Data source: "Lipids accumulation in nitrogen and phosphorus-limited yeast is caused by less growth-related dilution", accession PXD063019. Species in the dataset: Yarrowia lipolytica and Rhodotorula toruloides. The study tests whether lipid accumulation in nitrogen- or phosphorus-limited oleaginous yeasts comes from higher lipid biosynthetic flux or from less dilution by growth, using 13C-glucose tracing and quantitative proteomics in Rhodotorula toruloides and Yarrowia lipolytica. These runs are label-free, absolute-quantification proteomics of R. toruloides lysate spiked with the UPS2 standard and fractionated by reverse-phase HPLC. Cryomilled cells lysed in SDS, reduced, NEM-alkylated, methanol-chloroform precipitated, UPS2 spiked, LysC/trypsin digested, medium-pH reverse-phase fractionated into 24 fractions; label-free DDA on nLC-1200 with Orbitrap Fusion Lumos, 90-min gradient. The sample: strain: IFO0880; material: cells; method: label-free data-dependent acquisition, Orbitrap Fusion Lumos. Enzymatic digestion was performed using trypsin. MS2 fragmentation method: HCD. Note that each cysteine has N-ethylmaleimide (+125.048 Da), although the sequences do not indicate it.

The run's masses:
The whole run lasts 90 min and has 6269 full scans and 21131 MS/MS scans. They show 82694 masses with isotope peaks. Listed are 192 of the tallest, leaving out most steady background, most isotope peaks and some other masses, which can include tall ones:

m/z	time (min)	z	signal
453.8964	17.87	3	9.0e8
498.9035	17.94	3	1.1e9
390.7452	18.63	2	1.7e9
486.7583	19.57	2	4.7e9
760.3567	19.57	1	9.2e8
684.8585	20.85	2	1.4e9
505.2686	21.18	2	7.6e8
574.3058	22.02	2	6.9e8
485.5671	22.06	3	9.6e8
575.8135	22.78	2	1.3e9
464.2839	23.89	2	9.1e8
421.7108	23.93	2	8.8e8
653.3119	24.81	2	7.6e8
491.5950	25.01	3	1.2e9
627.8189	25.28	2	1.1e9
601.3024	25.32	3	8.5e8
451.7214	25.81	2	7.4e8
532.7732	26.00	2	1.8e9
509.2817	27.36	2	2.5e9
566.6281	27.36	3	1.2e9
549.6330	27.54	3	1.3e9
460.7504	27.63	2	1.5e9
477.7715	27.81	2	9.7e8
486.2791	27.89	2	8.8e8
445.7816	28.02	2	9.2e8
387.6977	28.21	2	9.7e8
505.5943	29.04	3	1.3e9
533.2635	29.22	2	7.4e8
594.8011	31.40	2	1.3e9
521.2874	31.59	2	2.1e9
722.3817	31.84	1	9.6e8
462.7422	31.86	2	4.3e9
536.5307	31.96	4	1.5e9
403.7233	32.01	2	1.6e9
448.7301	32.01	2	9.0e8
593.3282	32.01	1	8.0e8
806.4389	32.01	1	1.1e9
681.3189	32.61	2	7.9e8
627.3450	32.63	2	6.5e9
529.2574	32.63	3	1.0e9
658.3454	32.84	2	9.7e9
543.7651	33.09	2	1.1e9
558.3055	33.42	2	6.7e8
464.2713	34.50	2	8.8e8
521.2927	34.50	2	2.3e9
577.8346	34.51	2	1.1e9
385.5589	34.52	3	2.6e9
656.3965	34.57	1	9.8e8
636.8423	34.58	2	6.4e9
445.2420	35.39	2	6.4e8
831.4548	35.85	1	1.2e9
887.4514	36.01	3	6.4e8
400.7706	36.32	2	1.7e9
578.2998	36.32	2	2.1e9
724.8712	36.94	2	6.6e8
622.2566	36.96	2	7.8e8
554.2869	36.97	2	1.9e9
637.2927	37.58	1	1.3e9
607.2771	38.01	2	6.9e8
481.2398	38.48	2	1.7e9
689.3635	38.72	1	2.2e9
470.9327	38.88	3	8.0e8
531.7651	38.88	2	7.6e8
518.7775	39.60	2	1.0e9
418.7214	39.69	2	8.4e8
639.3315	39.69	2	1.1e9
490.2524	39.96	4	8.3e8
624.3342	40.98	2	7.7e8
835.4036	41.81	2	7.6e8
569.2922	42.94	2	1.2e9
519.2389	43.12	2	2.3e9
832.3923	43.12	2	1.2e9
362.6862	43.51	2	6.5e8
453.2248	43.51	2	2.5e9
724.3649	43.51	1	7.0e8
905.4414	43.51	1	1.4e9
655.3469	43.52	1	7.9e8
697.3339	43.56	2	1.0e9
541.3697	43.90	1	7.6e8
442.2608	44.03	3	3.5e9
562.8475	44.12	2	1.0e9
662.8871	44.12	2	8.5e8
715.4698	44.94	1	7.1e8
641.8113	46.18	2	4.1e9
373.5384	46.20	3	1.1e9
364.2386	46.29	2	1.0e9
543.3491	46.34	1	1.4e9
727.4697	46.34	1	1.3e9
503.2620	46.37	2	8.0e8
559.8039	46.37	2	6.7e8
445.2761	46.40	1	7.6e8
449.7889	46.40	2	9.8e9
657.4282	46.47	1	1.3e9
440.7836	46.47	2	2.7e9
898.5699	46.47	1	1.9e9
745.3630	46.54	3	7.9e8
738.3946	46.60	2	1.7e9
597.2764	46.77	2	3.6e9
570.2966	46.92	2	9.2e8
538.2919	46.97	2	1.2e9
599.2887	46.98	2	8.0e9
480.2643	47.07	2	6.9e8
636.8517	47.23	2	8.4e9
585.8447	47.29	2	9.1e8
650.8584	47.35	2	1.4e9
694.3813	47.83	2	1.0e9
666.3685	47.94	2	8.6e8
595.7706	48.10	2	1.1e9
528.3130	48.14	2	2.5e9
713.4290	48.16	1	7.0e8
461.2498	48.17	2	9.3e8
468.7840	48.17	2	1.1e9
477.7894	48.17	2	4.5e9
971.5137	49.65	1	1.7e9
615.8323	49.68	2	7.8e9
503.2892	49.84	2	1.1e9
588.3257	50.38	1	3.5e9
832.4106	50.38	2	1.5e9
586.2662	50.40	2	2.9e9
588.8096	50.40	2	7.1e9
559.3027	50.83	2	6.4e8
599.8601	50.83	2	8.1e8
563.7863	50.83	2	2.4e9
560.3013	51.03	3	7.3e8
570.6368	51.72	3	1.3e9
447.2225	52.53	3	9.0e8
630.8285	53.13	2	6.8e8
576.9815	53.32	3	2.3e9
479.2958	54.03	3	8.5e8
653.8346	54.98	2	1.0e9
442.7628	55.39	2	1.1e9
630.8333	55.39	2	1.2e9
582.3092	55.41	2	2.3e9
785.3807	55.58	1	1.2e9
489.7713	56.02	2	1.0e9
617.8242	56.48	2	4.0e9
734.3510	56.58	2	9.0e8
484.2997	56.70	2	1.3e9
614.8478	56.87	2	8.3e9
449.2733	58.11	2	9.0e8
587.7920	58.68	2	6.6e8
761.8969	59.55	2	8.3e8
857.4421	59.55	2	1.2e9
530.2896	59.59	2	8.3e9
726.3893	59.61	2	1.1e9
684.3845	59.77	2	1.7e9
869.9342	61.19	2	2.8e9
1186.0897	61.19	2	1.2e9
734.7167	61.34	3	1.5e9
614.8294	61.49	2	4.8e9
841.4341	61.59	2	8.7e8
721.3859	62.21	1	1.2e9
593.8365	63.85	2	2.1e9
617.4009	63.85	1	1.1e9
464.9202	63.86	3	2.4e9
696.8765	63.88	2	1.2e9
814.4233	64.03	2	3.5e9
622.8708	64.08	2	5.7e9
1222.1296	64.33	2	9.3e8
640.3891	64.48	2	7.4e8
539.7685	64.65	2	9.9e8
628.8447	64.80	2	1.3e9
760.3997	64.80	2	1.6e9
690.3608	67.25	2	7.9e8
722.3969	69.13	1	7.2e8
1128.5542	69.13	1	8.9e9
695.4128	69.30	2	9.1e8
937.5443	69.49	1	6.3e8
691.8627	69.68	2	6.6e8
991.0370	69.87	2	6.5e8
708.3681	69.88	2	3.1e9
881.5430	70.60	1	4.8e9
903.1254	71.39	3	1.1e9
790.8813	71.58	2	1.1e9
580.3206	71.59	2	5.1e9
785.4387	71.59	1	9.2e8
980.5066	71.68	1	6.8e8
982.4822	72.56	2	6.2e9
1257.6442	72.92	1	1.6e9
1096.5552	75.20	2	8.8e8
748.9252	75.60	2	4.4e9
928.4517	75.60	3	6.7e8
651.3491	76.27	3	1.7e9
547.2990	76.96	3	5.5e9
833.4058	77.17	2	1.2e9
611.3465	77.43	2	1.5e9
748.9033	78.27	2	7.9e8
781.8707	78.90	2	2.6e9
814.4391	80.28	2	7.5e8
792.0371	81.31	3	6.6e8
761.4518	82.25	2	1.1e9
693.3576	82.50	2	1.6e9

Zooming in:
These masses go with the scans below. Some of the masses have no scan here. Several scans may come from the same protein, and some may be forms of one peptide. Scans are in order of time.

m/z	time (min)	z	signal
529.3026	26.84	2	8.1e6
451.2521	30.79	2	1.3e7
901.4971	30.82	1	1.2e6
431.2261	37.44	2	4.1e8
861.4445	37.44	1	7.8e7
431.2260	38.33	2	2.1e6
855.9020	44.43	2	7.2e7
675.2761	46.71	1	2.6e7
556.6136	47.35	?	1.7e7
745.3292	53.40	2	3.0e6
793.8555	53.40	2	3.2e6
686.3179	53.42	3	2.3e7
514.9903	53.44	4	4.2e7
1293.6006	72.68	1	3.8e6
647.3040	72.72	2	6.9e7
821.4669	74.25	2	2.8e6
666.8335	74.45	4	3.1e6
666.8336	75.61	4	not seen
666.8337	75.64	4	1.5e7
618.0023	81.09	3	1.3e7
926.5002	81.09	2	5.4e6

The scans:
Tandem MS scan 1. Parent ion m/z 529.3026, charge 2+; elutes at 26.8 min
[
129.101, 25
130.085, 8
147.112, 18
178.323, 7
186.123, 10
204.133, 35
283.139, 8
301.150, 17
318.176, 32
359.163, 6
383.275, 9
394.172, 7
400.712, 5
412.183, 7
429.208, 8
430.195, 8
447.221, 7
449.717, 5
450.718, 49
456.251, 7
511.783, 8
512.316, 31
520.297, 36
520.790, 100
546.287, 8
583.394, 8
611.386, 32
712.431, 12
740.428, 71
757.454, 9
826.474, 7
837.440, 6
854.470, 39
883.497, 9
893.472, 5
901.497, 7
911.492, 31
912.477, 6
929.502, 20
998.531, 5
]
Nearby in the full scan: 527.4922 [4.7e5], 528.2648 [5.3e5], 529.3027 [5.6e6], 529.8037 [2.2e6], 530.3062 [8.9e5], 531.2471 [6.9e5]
Candidate: RLLEVENGK (prob. 0.99)
Source protein: DNA-directed DNA polymerase (FGENESH: predicted gene_2.428, A0A0K3C939)
Peak identities: parent-NH3++ at 520.790 | b6 at 740.428 | b7 at 854.470 | parent-H2O++ at 520.297 | y2 at 204.133 | b5 at 611.386 | y3 at 318.176 | b8 at 911.492 | b4 at 512.316 | y1-H2O at 129.101 | y1 at 147.112 | y3-NH3 at 301.150 | a6 at 712.431 | y2-H2O at 186.123 | a8 at 883.497 | b3 at 383.275 | y5 at 546.287 | y4-H2O at 429.208 | a5 at 583.394 | y1-NH3 at 130.085 | y4-NH3 at 430.195 | b8++ at 456.251 | y8 at 901.497 | y4 at 447.221 | a7 at 826.474 | b7-NH3 at 837.440

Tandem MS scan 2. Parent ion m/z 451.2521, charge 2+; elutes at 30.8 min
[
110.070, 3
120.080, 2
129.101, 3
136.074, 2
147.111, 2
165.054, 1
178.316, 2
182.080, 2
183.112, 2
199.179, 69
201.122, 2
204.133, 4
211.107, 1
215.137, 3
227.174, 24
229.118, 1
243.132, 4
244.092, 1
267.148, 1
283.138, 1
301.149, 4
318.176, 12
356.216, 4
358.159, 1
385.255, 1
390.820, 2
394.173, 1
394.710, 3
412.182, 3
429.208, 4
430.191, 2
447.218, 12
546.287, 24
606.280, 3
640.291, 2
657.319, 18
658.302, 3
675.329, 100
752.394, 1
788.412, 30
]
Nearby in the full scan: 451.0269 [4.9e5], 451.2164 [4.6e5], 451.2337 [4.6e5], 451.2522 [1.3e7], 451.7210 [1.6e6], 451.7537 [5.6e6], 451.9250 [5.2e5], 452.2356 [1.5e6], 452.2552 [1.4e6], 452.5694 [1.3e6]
Against scan 1, the neutral mass is about 156.10 Da lighter. The peaks in common include that scan's y1, y2, y3, y4 and y5. Moved by the same mass: scan 1's b3 to 227.174 (b2 here), b4 to 356.216 (b3 here).
Candidate: LLEVENGK (prob. 0.99)
Source protein: DNA-directed DNA polymerase (FGENESH: predicted gene_2.428, A0A0K3C939)
Peak identities: y6 at 675.329 | a2 at 199.179 | y7 at 788.412 | b2 at 227.174 | y5 at 546.287 | y6-H2O at 657.319 | y3 at 318.176 | y4 at 447.218 | y4-H2O at 429.208 | internal LE at 243.132 | y2 at 204.133 | b3 at 356.216 | y3-NH3 at 301.149 | y6-NH3 at 658.302 | y7++ at 394.710 | internal LE-CO at 215.137 | y1-H2O at 129.101 | internal EV-CO at 201.122 | y1 at 147.111 | y4-NH3 at 430.191 | internal EV-H2O at 211.107 | internal EVE at 358.159 | internal EV at 229.118 | internal EN at 244.092

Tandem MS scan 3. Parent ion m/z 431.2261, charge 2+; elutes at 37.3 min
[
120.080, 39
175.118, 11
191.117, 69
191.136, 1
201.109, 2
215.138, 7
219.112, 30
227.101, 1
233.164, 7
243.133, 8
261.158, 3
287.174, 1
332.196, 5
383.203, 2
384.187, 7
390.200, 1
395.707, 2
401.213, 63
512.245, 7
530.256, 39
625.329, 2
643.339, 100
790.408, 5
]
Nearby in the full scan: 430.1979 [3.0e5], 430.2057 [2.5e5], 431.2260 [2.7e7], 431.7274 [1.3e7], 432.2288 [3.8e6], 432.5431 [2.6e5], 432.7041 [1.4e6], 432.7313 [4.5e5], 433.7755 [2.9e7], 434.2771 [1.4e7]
Candidate: AFLEPER (prob. 0.99)
Source protein: asparagine--tRNA ligase (FGENESH: predicted gene_2.193, A0A0K3C8H1)
Peak identities: y5 at 643.339 | a2 at 191.117 | y3 at 401.213 | y4 at 530.256 | imm F at 120.080 | b2 at 219.112 | y1 at 175.118 | internal LE at 243.133 | y3-NH3 at 384.187 | internal LE-CO at 215.138 | y4-H2O at 512.245 | internal FL-CO at 233.164 | b3 at 332.196 | y6 at 790.408 | internal FL at 261.158 | y3-H2O at 383.203 | y6++ at 395.707 | y5-H2O at 625.329 | internal EP at 227.101 | internal FLE at 390.200

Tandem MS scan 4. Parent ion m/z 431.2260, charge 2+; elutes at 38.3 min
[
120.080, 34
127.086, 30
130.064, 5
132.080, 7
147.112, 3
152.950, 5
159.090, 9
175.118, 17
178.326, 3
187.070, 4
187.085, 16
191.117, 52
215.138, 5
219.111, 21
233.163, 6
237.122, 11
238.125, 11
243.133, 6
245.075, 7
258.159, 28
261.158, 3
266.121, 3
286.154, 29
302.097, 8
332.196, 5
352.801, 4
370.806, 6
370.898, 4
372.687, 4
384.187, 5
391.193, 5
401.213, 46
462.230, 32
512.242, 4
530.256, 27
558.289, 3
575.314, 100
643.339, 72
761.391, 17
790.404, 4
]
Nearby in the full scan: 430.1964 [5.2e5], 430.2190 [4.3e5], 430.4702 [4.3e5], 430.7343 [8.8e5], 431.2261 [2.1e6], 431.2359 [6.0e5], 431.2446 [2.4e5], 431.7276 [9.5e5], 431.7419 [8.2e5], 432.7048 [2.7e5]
Same precursor as scan 3. Recurring here: scan 3's b2, b3, y1, y3, y4, y5 and y6.
Candidate: AFLEPER (prob. 0.99)
Source protein: asparagine--tRNA ligase (FGENESH: predicted gene_2.193, A0A0K3C8H1)
Peak identities: y5 at 643.339 | a2 at 191.117 | y3 at 401.213 | imm F at 120.080 | y4 at 530.256 | b2 at 219.111 | y1 at 175.118 | internal FL-CO at 233.163 | internal LE at 243.133 | y3-NH3 at 384.187 | internal LE-CO at 215.138 | b3 at 332.196 | y4-H2O at 512.242 | y6 at 790.404 | internal FL at 261.158 | b5 at 558.289

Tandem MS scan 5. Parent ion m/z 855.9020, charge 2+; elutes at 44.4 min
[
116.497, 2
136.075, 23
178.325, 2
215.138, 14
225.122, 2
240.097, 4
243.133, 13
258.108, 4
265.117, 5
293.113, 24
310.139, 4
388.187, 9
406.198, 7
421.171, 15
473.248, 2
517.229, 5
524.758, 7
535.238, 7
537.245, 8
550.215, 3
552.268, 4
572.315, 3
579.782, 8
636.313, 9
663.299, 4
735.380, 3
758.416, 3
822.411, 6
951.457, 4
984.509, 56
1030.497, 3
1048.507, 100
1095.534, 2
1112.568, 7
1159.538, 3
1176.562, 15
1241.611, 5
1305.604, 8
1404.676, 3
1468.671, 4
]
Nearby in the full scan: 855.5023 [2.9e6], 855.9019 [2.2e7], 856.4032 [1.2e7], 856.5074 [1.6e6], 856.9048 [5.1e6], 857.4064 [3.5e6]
Candidate: EIYEQPESVVNTM(ox)R (prob. 0.99)
Source protein: D-fructose-6-phosphate amidotransferase (Rt10032_c03g1513, A0A511KC35)
Peak identities: y9 at 1048.507 | y9-CH4SO at 984.509 | internal YE at 293.113 | imm Y at 136.075 | internal YEQ at 421.171 | y10 at 1176.562 | a2 at 215.138 | b2 at 243.133 | b3-H2O at 388.187 | y5 at 636.313 | y11 at 1305.604 | y10-H2O++ at 579.782 | y4 at 537.245 | y10-CH4SO at 1112.568 | b4 at 535.238 | b3 at 406.198 | y9++ at 524.758 | y7 at 822.411 | internal YE-CO at 265.117 | y11-CH4SO at 1241.611 | b4-H2O at 517.229 | internal EQ at 258.108 | y8 at 951.457 | y12 at 1468.671 | b5 at 663.299 | internal EQ-H2O at 240.097 | y5-CH4SO at 572.315 | y6 at 735.380 | y7-CH4SO at 758.416 | y10-NH3 at 1159.538 | y12-CH4SO at 1404.676 | y9-H2O at 1030.497 | y4-CH4SO at 473.248 | b2-H2O at 225.122

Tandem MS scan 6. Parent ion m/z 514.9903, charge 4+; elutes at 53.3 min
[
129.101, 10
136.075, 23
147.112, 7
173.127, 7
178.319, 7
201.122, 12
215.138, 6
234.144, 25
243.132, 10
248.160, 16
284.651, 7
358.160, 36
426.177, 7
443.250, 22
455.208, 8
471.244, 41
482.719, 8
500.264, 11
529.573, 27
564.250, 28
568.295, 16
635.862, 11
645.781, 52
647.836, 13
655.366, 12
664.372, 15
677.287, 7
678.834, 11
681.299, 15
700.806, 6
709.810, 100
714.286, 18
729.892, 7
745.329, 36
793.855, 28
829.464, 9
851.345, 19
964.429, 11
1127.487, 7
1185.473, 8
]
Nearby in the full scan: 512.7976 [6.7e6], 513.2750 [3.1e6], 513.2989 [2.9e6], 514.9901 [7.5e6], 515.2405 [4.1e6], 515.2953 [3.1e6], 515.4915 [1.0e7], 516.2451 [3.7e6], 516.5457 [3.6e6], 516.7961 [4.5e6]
Candidate: IEDIPAGAYYLHHCDSK (prob. 0.99)
Source protein: asparagine--tRNA ligase (FGENESH: predicted gene_2.193, A0A0K3C8H1)
Peak identities: y11++ at 709.810 | y9++ at 645.781 | b4 at 471.244 | y12++ at 745.329 | b3 at 358.160 | y13++ at 793.855 | y8++ at 564.250 | y13+++ at 529.573 | y2 at 234.144 | imm Y at 136.075 | a4 at 443.250 | y6 at 851.345 | y5 at 714.286 | b5 at 568.295 | y10++ at 681.299 | y7 at 964.429 | b2 at 243.132 | y1-H2O at 129.101 | y7++ at 482.719 | y8 at 1127.487 | y6++ at 426.177 | y1 at 147.112 | y11-H2O++ at 700.806 | a2 at 215.138

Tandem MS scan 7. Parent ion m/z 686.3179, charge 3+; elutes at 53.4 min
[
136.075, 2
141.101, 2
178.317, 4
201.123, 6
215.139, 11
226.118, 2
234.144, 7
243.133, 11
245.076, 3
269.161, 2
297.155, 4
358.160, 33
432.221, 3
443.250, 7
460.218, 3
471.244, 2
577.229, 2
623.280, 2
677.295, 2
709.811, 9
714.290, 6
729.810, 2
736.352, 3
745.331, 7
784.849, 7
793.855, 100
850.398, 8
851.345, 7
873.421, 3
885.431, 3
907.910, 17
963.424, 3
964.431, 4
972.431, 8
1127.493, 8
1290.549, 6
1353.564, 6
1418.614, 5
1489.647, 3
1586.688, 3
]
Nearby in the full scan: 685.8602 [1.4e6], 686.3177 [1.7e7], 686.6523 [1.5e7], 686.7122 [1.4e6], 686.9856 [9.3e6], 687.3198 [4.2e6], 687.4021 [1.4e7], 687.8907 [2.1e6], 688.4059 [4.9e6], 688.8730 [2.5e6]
The same neutral mass as scan 6, in a different charge state and at about the same time. Shared peaks include that scan's y2, y5, y6, y7, y8, y11++, y12++ and y13++.
Candidate: IEDIPAGAYYLHHCDSK (prob. 0.99)
Source protein: asparagine--tRNA ligase (FGENESH: predicted gene_2.193, A0A0K3C8H1)
Peak identities: y13++ at 793.855 | b3 at 358.160 | y15++ at 907.910 | b2 at 243.133 | a2 at 215.139 | y11++ at 709.811 | y8 at 1127.493 | y16++ at 972.431 | y14++ at 850.398 | y2 at 234.144 | y6 at 851.345 | y12++ at 745.331 | a4 at 443.250 | y13-H2O++ at 784.849 | y9 at 1290.549 | y5 at 714.290 | y11 at 1418.614 | y7 at 964.431 | internal PAGA at 297.155 | y12 at 1489.647 | internal ED at 245.076 | internal PAGAY at 460.218 | y16-H2O++ at 963.424 | internal PAG at 226.118 | y4 at 577.229 | internal PAGAYY at 623.280 | b4 at 471.244 | imm Y at 136.075

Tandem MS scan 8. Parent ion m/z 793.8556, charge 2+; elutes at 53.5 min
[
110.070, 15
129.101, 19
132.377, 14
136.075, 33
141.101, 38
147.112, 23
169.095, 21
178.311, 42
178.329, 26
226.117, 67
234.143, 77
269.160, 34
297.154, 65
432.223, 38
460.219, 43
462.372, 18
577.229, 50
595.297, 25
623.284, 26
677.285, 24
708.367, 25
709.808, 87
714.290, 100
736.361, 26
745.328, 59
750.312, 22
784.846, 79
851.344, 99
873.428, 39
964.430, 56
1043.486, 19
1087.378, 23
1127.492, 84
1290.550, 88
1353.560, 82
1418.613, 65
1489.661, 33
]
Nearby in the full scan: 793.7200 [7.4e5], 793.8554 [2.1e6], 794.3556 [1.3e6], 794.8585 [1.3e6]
Against scan 7, the neutral mass is about 470.24 Da lighter. The two peak together, so the shorter may have broken off the longer in the ion source. Recurring here: that scan's y6, y7, y8, y9, y11, y11++, y12 and y12++.
Candidate: PAGAYYLHHCDSK (prob. 0.99)
Source protein: asparagine--tRNA ligase (FGENESH: predicted gene_2.193, A0A0K3C8H1)
Peak identities: y5 at 714.290 | y6 at 851.344 | y9 at 1290.550 | y11++ at 709.808 | y8 at 1127.492 | b11 at 1353.560 | parent-H2O++ at 784.846 | y2 at 234.143 | b3 at 226.117 | b4 at 297.154 | y11 at 1418.613 | y12++ at 745.328 | y7 at 964.430 | y4 at 577.229 | b5 at 460.219 | b8 at 873.428 | a2 at 141.101 | a5 at 432.223 | a4 at 269.160 | imm Y at 136.075 | y12 at 1489.661 | b7 at 736.361 | b6 at 623.284 | a7 at 708.367 | b11++ at 677.285 | y1 at 147.112 | b2 at 169.095 | y1-H2O at 129.101 | imm H at 110.070

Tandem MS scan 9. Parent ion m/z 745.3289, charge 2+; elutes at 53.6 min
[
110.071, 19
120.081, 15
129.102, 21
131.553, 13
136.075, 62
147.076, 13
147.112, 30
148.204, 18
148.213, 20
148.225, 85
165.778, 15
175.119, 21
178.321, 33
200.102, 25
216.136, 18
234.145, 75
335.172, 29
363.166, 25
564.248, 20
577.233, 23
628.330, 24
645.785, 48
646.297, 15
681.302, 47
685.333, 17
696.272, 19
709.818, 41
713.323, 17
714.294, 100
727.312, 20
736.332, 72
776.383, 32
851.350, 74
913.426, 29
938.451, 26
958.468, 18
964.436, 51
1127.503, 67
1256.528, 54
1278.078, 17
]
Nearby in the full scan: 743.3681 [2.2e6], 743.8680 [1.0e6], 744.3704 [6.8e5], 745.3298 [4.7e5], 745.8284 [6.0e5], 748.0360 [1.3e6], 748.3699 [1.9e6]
Relative to scan 8, this peptide measures about 97.05 Da lighter. The two peak together, so the shorter may have broken off the longer in the ion source. The peaks in common include scan 8's y1, y2, y4, y5, y6, y7, y8 and y11++. Shifted by that mass: that scan's b4 to 200.102 (b3 here), b5 to 363.166 (b4 here), b8 to 776.383 (b7 here), b11 to 1256.528 (b10 here).
Candidate: AGAYYLHHCDSK (prob. 0.99)
Source protein: asparagine--tRNA ligase (FGENESH: predicted gene_2.193, A0A0K3C8H1)
Peak identities: y5 at 714.294 | y2 at 234.145 | y6 at 851.350 | parent-H2O++ at 736.332 | y8 at 1127.503 | imm Y at 136.075 | b10 at 1256.528 | y7 at 964.436 | y9++ at 645.785 | y10++ at 681.302 | y11++ at 709.818 | b7 at 776.383 | y1 at 147.112 | a4 at 335.172 | b8 at 913.426 | b4 at 363.166 | b3 at 200.102 | y4 at 577.233 | y1-H2O at 129.102 | y8++ at 564.248 | imm H at 110.071 | y5-H2O at 696.272 | y2-H2O at 216.136

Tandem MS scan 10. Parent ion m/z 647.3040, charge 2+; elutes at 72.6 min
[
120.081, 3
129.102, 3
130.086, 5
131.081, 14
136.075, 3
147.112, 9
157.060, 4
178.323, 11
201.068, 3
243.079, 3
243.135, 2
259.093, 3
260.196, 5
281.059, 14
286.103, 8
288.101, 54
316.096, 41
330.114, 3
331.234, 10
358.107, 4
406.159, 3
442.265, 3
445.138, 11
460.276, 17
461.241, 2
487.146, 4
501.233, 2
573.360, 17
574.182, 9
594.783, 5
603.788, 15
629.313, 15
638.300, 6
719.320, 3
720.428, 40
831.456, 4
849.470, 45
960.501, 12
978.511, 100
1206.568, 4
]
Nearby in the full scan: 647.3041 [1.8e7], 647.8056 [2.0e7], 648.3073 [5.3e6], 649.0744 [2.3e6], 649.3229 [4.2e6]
Candidate: SCEEFIEALK (prob. 0.99)
Source protein: asparagine--tRNA ligase (FGENESH: predicted gene_2.193, A0A0K3C8H1)
Peak identities: y8 at 978.511 | a2 at 288.101 | y7 at 849.470 | b2 at 316.096 | y6 at 720.428 | y4 at 460.276 | y5 at 573.360 | y9++ at 603.788 | y8-H2O at 960.501 | b3 at 445.138 | y3 at 331.234 | y1 at 147.112 | b4 at 574.182 | parent-H2O++ at 638.300 | y9-H2O++ at 594.783 | y2 at 260.196 | y1-NH3 at 130.086 | internal CE at 358.107 | y9 at 1206.568 | internal CEE at 487.146 | y7-H2O at 831.456 | internal EE at 259.093 | imm F at 120.081 | y1-H2O at 129.102 | internal EEF at 406.159 | y4-H2O at 442.265 | internal CE-CO at 330.114 | internal FIEA at 461.241 | internal IE at 243.135

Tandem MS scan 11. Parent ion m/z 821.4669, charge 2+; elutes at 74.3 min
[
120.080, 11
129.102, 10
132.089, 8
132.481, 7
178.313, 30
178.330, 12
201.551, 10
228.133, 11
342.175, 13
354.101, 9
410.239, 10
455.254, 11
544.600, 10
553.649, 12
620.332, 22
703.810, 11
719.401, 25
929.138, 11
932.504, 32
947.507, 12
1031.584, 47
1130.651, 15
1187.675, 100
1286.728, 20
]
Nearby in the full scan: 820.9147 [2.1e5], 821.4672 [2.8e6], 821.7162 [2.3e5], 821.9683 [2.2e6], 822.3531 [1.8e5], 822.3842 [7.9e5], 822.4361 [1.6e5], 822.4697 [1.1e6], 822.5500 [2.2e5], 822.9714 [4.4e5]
Candidate: GALNVGVVNVVGSTISR (prob. 0.90)
Source protein: D-fructose-6-phosphate amidotransferase (Rt10032_c03g1513, A0A511KC35)
Peak identities: y12 at 1187.675 | y10 at 1031.584 | y9 at 932.504 | y7 at 719.401 | y6 at 620.332 | y13 at 1286.728 | y11 at 1130.651 | b5 at 455.254 | internal LN at 228.133

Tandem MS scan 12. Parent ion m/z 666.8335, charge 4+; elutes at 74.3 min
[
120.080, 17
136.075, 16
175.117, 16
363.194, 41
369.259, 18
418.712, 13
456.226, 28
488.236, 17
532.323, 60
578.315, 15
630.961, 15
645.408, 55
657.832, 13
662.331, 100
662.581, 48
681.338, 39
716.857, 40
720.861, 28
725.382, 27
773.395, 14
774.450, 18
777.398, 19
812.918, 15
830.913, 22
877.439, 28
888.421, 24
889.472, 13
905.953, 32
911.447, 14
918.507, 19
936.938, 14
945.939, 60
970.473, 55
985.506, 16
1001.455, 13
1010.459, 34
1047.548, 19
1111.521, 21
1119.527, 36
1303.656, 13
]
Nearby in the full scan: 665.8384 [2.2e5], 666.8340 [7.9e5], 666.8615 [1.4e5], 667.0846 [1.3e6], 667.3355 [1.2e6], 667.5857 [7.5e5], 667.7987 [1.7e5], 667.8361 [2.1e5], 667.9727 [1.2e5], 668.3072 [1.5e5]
Candidate: RVLYLEDDDIAHIAEGEFH(ox)IHR (prob. 0.40); alternatively RVLYLEDDDIAHIAEGEFHIH(ox)R (prob. 0.35)
Same sequence; the site is what is uncertain.
Source protein: D-fructose-6-phosphate amidotransferase (Rt10032_c03g1513, A0A511KC35), if the peptide is right
Peak identities for the leading candidate: parent-H2O++++ at 662.331 | b4 at 532.323 | y16++ at 945.939 | b5 at 645.408 | b17++ at 970.473 | parent-NH3++++ at 662.581 | y5++ at 363.194 | y12++ at 716.857 | y11++ at 681.338 | b9 at 1119.527 | y17++ at 1010.459 | b16++ at 905.953 | b12++ at 720.861 | y7++ at 456.226 | b15++ at 877.439 | y5 at 725.382 | y15++ at 888.421 | y14++ at 830.913 | y9 at 1111.521 | b13++ at 777.398 | b3 at 369.259 | b6 at 774.450 | b2-NH3++ at 120.080 | imm Y at 136.075 | y1 at 175.117 | y16+++ at 630.961 | b14++ at 812.918 | y4 at 578.315 | y7 at 911.447 | y16-H2O++ at 936.938 | y13++ at 773.395 | b11 at 1303.656 | y17-H2O++ at 1001.455 | y6-H2O++ at 418.712 | b7 at 889.472

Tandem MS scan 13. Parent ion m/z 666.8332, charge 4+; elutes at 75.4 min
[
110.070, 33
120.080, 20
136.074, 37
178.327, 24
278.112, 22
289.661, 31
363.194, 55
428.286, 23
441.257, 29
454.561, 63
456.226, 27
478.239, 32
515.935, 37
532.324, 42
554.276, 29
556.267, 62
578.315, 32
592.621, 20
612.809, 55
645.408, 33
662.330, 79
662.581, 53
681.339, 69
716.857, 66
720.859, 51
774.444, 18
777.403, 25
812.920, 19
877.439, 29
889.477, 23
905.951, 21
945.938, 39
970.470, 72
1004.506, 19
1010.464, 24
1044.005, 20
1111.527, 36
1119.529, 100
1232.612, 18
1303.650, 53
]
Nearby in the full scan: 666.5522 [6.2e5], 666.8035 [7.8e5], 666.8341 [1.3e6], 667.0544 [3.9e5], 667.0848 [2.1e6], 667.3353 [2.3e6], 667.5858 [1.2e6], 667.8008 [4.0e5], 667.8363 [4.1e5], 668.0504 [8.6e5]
Candidate: RVLYLEDDDIAHIAEGEFHIH(ox)R (prob. 0.65); alternatively RVLYLEDDDIAHIAEGEFH(ox)IHR (prob. 0.05)
Same sequence; the site is what is uncertain.
Source protein: D-fructose-6-phosphate amidotransferase (Rt10032_c03g1513, A0A511KC35), if the peptide is right
Peak identities for the leading candidate: b9 at 1119.529 | parent-H2O++++ at 662.330 | b17++ at 970.470 | y11++ at 681.339 | y12++ at 716.857 | y11+++ at 454.561 | y9++ at 556.267 | y5++ at 363.194 | y10++ at 612.809 | b11 at 1303.650 | parent-NH3++++ at 662.581 | b12++ at 720.859 | b4 at 532.324 | y16++ at 945.938 | imm Y at 136.074 | y13+++ at 515.935 | y9 at 1111.527 | imm H at 110.070 | b5 at 645.408 | y12+++ at 478.239 | y4 at 578.315 | y4++ at 289.661 | y3 at 441.257 | y14+++ at 554.276 | b15++ at 877.439 | y7++ at 456.226 | b13++ at 777.403 | y17++ at 1010.464 | b7 at 889.477 | b16++ at 905.951 | y15+++ at 592.621 | b18++ at 1044.005 | b2-NH3++ at 120.080 | b14++ at 812.920 | b8 at 1004.506 | b10 at 1232.612 | b6 at 774.444

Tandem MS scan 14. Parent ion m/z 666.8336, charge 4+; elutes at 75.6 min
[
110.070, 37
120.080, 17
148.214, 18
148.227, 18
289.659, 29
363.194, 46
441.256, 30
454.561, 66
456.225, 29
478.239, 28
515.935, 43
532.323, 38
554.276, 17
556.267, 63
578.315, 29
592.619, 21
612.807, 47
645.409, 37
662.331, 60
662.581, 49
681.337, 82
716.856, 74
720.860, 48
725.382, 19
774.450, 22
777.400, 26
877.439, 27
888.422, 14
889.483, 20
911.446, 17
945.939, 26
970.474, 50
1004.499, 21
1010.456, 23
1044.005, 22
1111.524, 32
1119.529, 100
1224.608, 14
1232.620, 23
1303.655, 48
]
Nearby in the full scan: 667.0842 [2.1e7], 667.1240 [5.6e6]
Candidate: RVLYLEDDDIAHIAEGEFHIH(ox)R (prob. 0.65); alternatively RVLYLEDDDIAHIAEGEFH(ox)IHR (prob. 0.05)
Same sequence; the site is what is uncertain.
Source protein: D-fructose-6-phosphate amidotransferase (Rt10032_c03g1513, A0A511KC35), if the peptide is right
Peak identities for the leading candidate: b9 at 1119.529 | y11++ at 681.337 | y12++ at 716.856 | y11+++ at 454.561 | y9++ at 556.267 | parent-H2O++++ at 662.331 | b17++ at 970.474 | parent-NH3++++ at 662.581 | b11 at 1303.655 | b12++ at 720.860 | y10++ at 612.807 | y5++ at 363.194 | y13+++ at 515.935 | b4 at 532.323 | b5 at 645.409 | imm H at 110.070 | y9 at 1111.524 | y3 at 441.256 | y7++ at 456.225 | y4++ at 289.659 | y4 at 578.315 | y12+++ at 478.239 | b15++ at 877.439 | y16++ at 945.939 | b13++ at 777.400 | y17++ at 1010.456 | b10 at 1232.620 | b6 at 774.450 | b18++ at 1044.005 | y15+++ at 592.619 | b8 at 1004.499 | b7 at 889.483 | y5 at 725.382 | b2-NH3++ at 120.080 | y14+++ at 554.276 | y7 at 911.446 | y15++ at 888.422 | y10 at 1224.608

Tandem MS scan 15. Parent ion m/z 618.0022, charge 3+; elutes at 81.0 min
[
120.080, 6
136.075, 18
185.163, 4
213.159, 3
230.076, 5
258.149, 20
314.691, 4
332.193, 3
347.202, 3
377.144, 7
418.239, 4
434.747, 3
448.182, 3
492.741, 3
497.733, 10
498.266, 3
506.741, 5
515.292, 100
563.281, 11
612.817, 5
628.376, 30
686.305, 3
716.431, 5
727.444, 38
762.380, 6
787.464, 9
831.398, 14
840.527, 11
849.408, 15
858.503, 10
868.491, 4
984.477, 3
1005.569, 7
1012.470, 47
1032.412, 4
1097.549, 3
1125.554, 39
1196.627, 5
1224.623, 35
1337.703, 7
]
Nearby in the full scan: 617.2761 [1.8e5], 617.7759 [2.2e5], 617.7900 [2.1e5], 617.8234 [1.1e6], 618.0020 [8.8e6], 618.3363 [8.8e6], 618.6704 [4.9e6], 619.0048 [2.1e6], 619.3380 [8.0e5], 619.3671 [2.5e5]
Candidate: DRTIFESYLVIPAATR (prob. 0.99)
Source protein: Voltage gated chloride channel domain-containing protein (FGENESH: predicted gene_8.508, A0A0K3CJH0)
Peak identities: y5 at 515.292 | b8 at 1012.470 | b9 at 1125.554 | y7 at 727.444 | b10 at 1224.623 | y6 at 628.376 | y5++ at 258.149 | imm Y at 136.075 | b7 at 849.408 | b7-H2O at 831.398 | y8 at 840.527 | b9++ at 563.281 | b8-H2O++ at 497.733 | b11 at 1337.703 | imm F at 120.080 | b6 at 762.380 | b8++ at 506.741 | b10++ at 612.817 | a10 at 1196.627 | y4 at 418.239 | y6++ at 314.691 | internal LV-CO at 185.163 | a8 at 984.477 | internal LV at 213.159 | y5-NH3 at 498.266 | y3 at 347.202
Looks chimeric with: NDFAASLAIANK, 2+, precursor 617.82. Ions: b2 at 230.076 | y3 at 332.193 | b3 at 377.144 | b4 at 448.182 | y7 at 716.431 | y8 at 787.464 | y9 at 858.503 | y10 at 1005.569

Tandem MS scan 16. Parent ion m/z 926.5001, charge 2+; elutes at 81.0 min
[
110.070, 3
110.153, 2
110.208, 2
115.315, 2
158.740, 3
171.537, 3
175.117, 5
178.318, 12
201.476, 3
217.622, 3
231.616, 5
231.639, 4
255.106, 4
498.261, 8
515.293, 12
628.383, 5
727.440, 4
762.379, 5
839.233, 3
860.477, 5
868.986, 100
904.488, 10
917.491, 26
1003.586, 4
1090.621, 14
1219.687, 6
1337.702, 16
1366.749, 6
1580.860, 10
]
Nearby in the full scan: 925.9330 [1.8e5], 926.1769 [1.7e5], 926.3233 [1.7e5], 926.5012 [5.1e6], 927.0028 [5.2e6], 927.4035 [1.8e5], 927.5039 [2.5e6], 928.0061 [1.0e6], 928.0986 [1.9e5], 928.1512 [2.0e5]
The same neutral mass as scan 15, in a different charge state and at about the same time. Shared peaks include that scan's b6, b11, y5, y6 and y7.
Candidate: DRTIFESYLVIPAATR (prob. 0.99)
Source protein: Voltage gated chloride channel domain-containing protein (FGENESH: predicted gene_8.508, A0A0K3CJH0)
Peak identities: y15++ at 868.986 | parent-H2O++ at 917.491 | b11 at 1337.702 | y10 at 1090.621 | y5 at 515.293 | y14 at 1580.860 | y5-NH3 at 498.261 | y12 at 1366.749 | y11 at 1219.687 | y1 at 175.117 | y15-NH3++ at 860.477 | b6 at 762.379 | y6 at 628.383 | b2-NH3 at 255.106 | y9 at 1003.586 | y7 at 727.440

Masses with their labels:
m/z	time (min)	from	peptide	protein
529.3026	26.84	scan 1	RLLEVENGK	DNA-directed DNA polymerase (A0A0K3C939)
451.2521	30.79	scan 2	LLEVENGK	DNA-directed DNA polymerase (A0A0K3C939)
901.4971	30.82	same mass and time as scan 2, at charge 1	LLEVENGK	DNA-directed DNA polymerase (A0A0K3C939)
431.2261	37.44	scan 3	AFLEPER	asparagine--tRNA ligase (A0A0K3C8H1)
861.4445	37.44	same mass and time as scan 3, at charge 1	AFLEPER	asparagine--tRNA ligase (A0A0K3C8H1)
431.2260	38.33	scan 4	AFLEPER	asparagine--tRNA ligase (A0A0K3C8H1)
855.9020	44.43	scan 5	EIYEQPESVVNTM(ox)R	D-fructose-6-phosphate amidotransferase (A0A511KC35)
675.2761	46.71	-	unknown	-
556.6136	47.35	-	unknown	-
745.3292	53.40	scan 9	AGAYYLHHCDSK	asparagine--tRNA ligase (A0A0K3C8H1)
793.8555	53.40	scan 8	PAGAYYLHHCDSK	asparagine--tRNA ligase (A0A0K3C8H1)
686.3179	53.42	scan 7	IEDIPAGAYYLHHCDSK	asparagine--tRNA ligase (A0A0K3C8H1)
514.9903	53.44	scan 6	IEDIPAGAYYLHHCDSK	asparagine--tRNA ligase (A0A0K3C8H1)
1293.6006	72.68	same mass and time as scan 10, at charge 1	SCEEFIEALK	asparagine--tRNA ligase (A0A0K3C8H1)
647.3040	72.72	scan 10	SCEEFIEALK	asparagine--tRNA ligase (A0A0K3C8H1)
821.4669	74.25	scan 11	GALNVGVVNVVGSTISR	D-fructose-6-phosphate amidotransferase (A0A511KC35)
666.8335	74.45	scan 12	RVLYLEDDDIAHIAEGEFH(ox)IHR (only a guess)	D-fructose-6-phosphate amidotransferase (A0A511KC35), if the peptide is right
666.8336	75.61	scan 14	RVLYLEDDDIAHIAEGEFHIH(ox)R (uncertain)	D-fructose-6-phosphate amidotransferase (A0A511KC35), if the peptide is right
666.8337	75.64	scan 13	RVLYLEDDDIAHIAEGEFHIH(ox)R (uncertain)	D-fructose-6-phosphate amidotransferase (A0A511KC35), if the peptide is right
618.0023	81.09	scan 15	DRTIFESYLVIPAATR	Voltage gated chloride channel domain-containing protein (A0A0K3CJH0)
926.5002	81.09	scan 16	DRTIFESYLVIPAATR	Voltage gated chloride channel domain-containing protein (A0A0K3CJH0)

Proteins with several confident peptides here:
- Scans 1 and 2: 2 peptides of DNA-directed DNA polymerase (FGENESH: predicted gene_2.428, A0A0K3C939). These scans cover residues 76-84 of its 455 residues.
- Scans 3, 4, 6, 7, 8, 9 and 10: 5 peptides of asparagine--tRNA ligase (FGENESH: predicted gene_2.193, A0A0K3C8H1). These scans cover residues 876-882, 988-997 and 1014-1030 of its 1058 residues.
- Scans 5 and 11: 2 peptides of D-fructose-6-phosphate amidotransferase (Rt10032_c03g1513, A0A511KC35). These scans cover residues 1296-1309 and 1408-1424 of its 1649 residues. Scans 12, 13 and 14 may belong here too.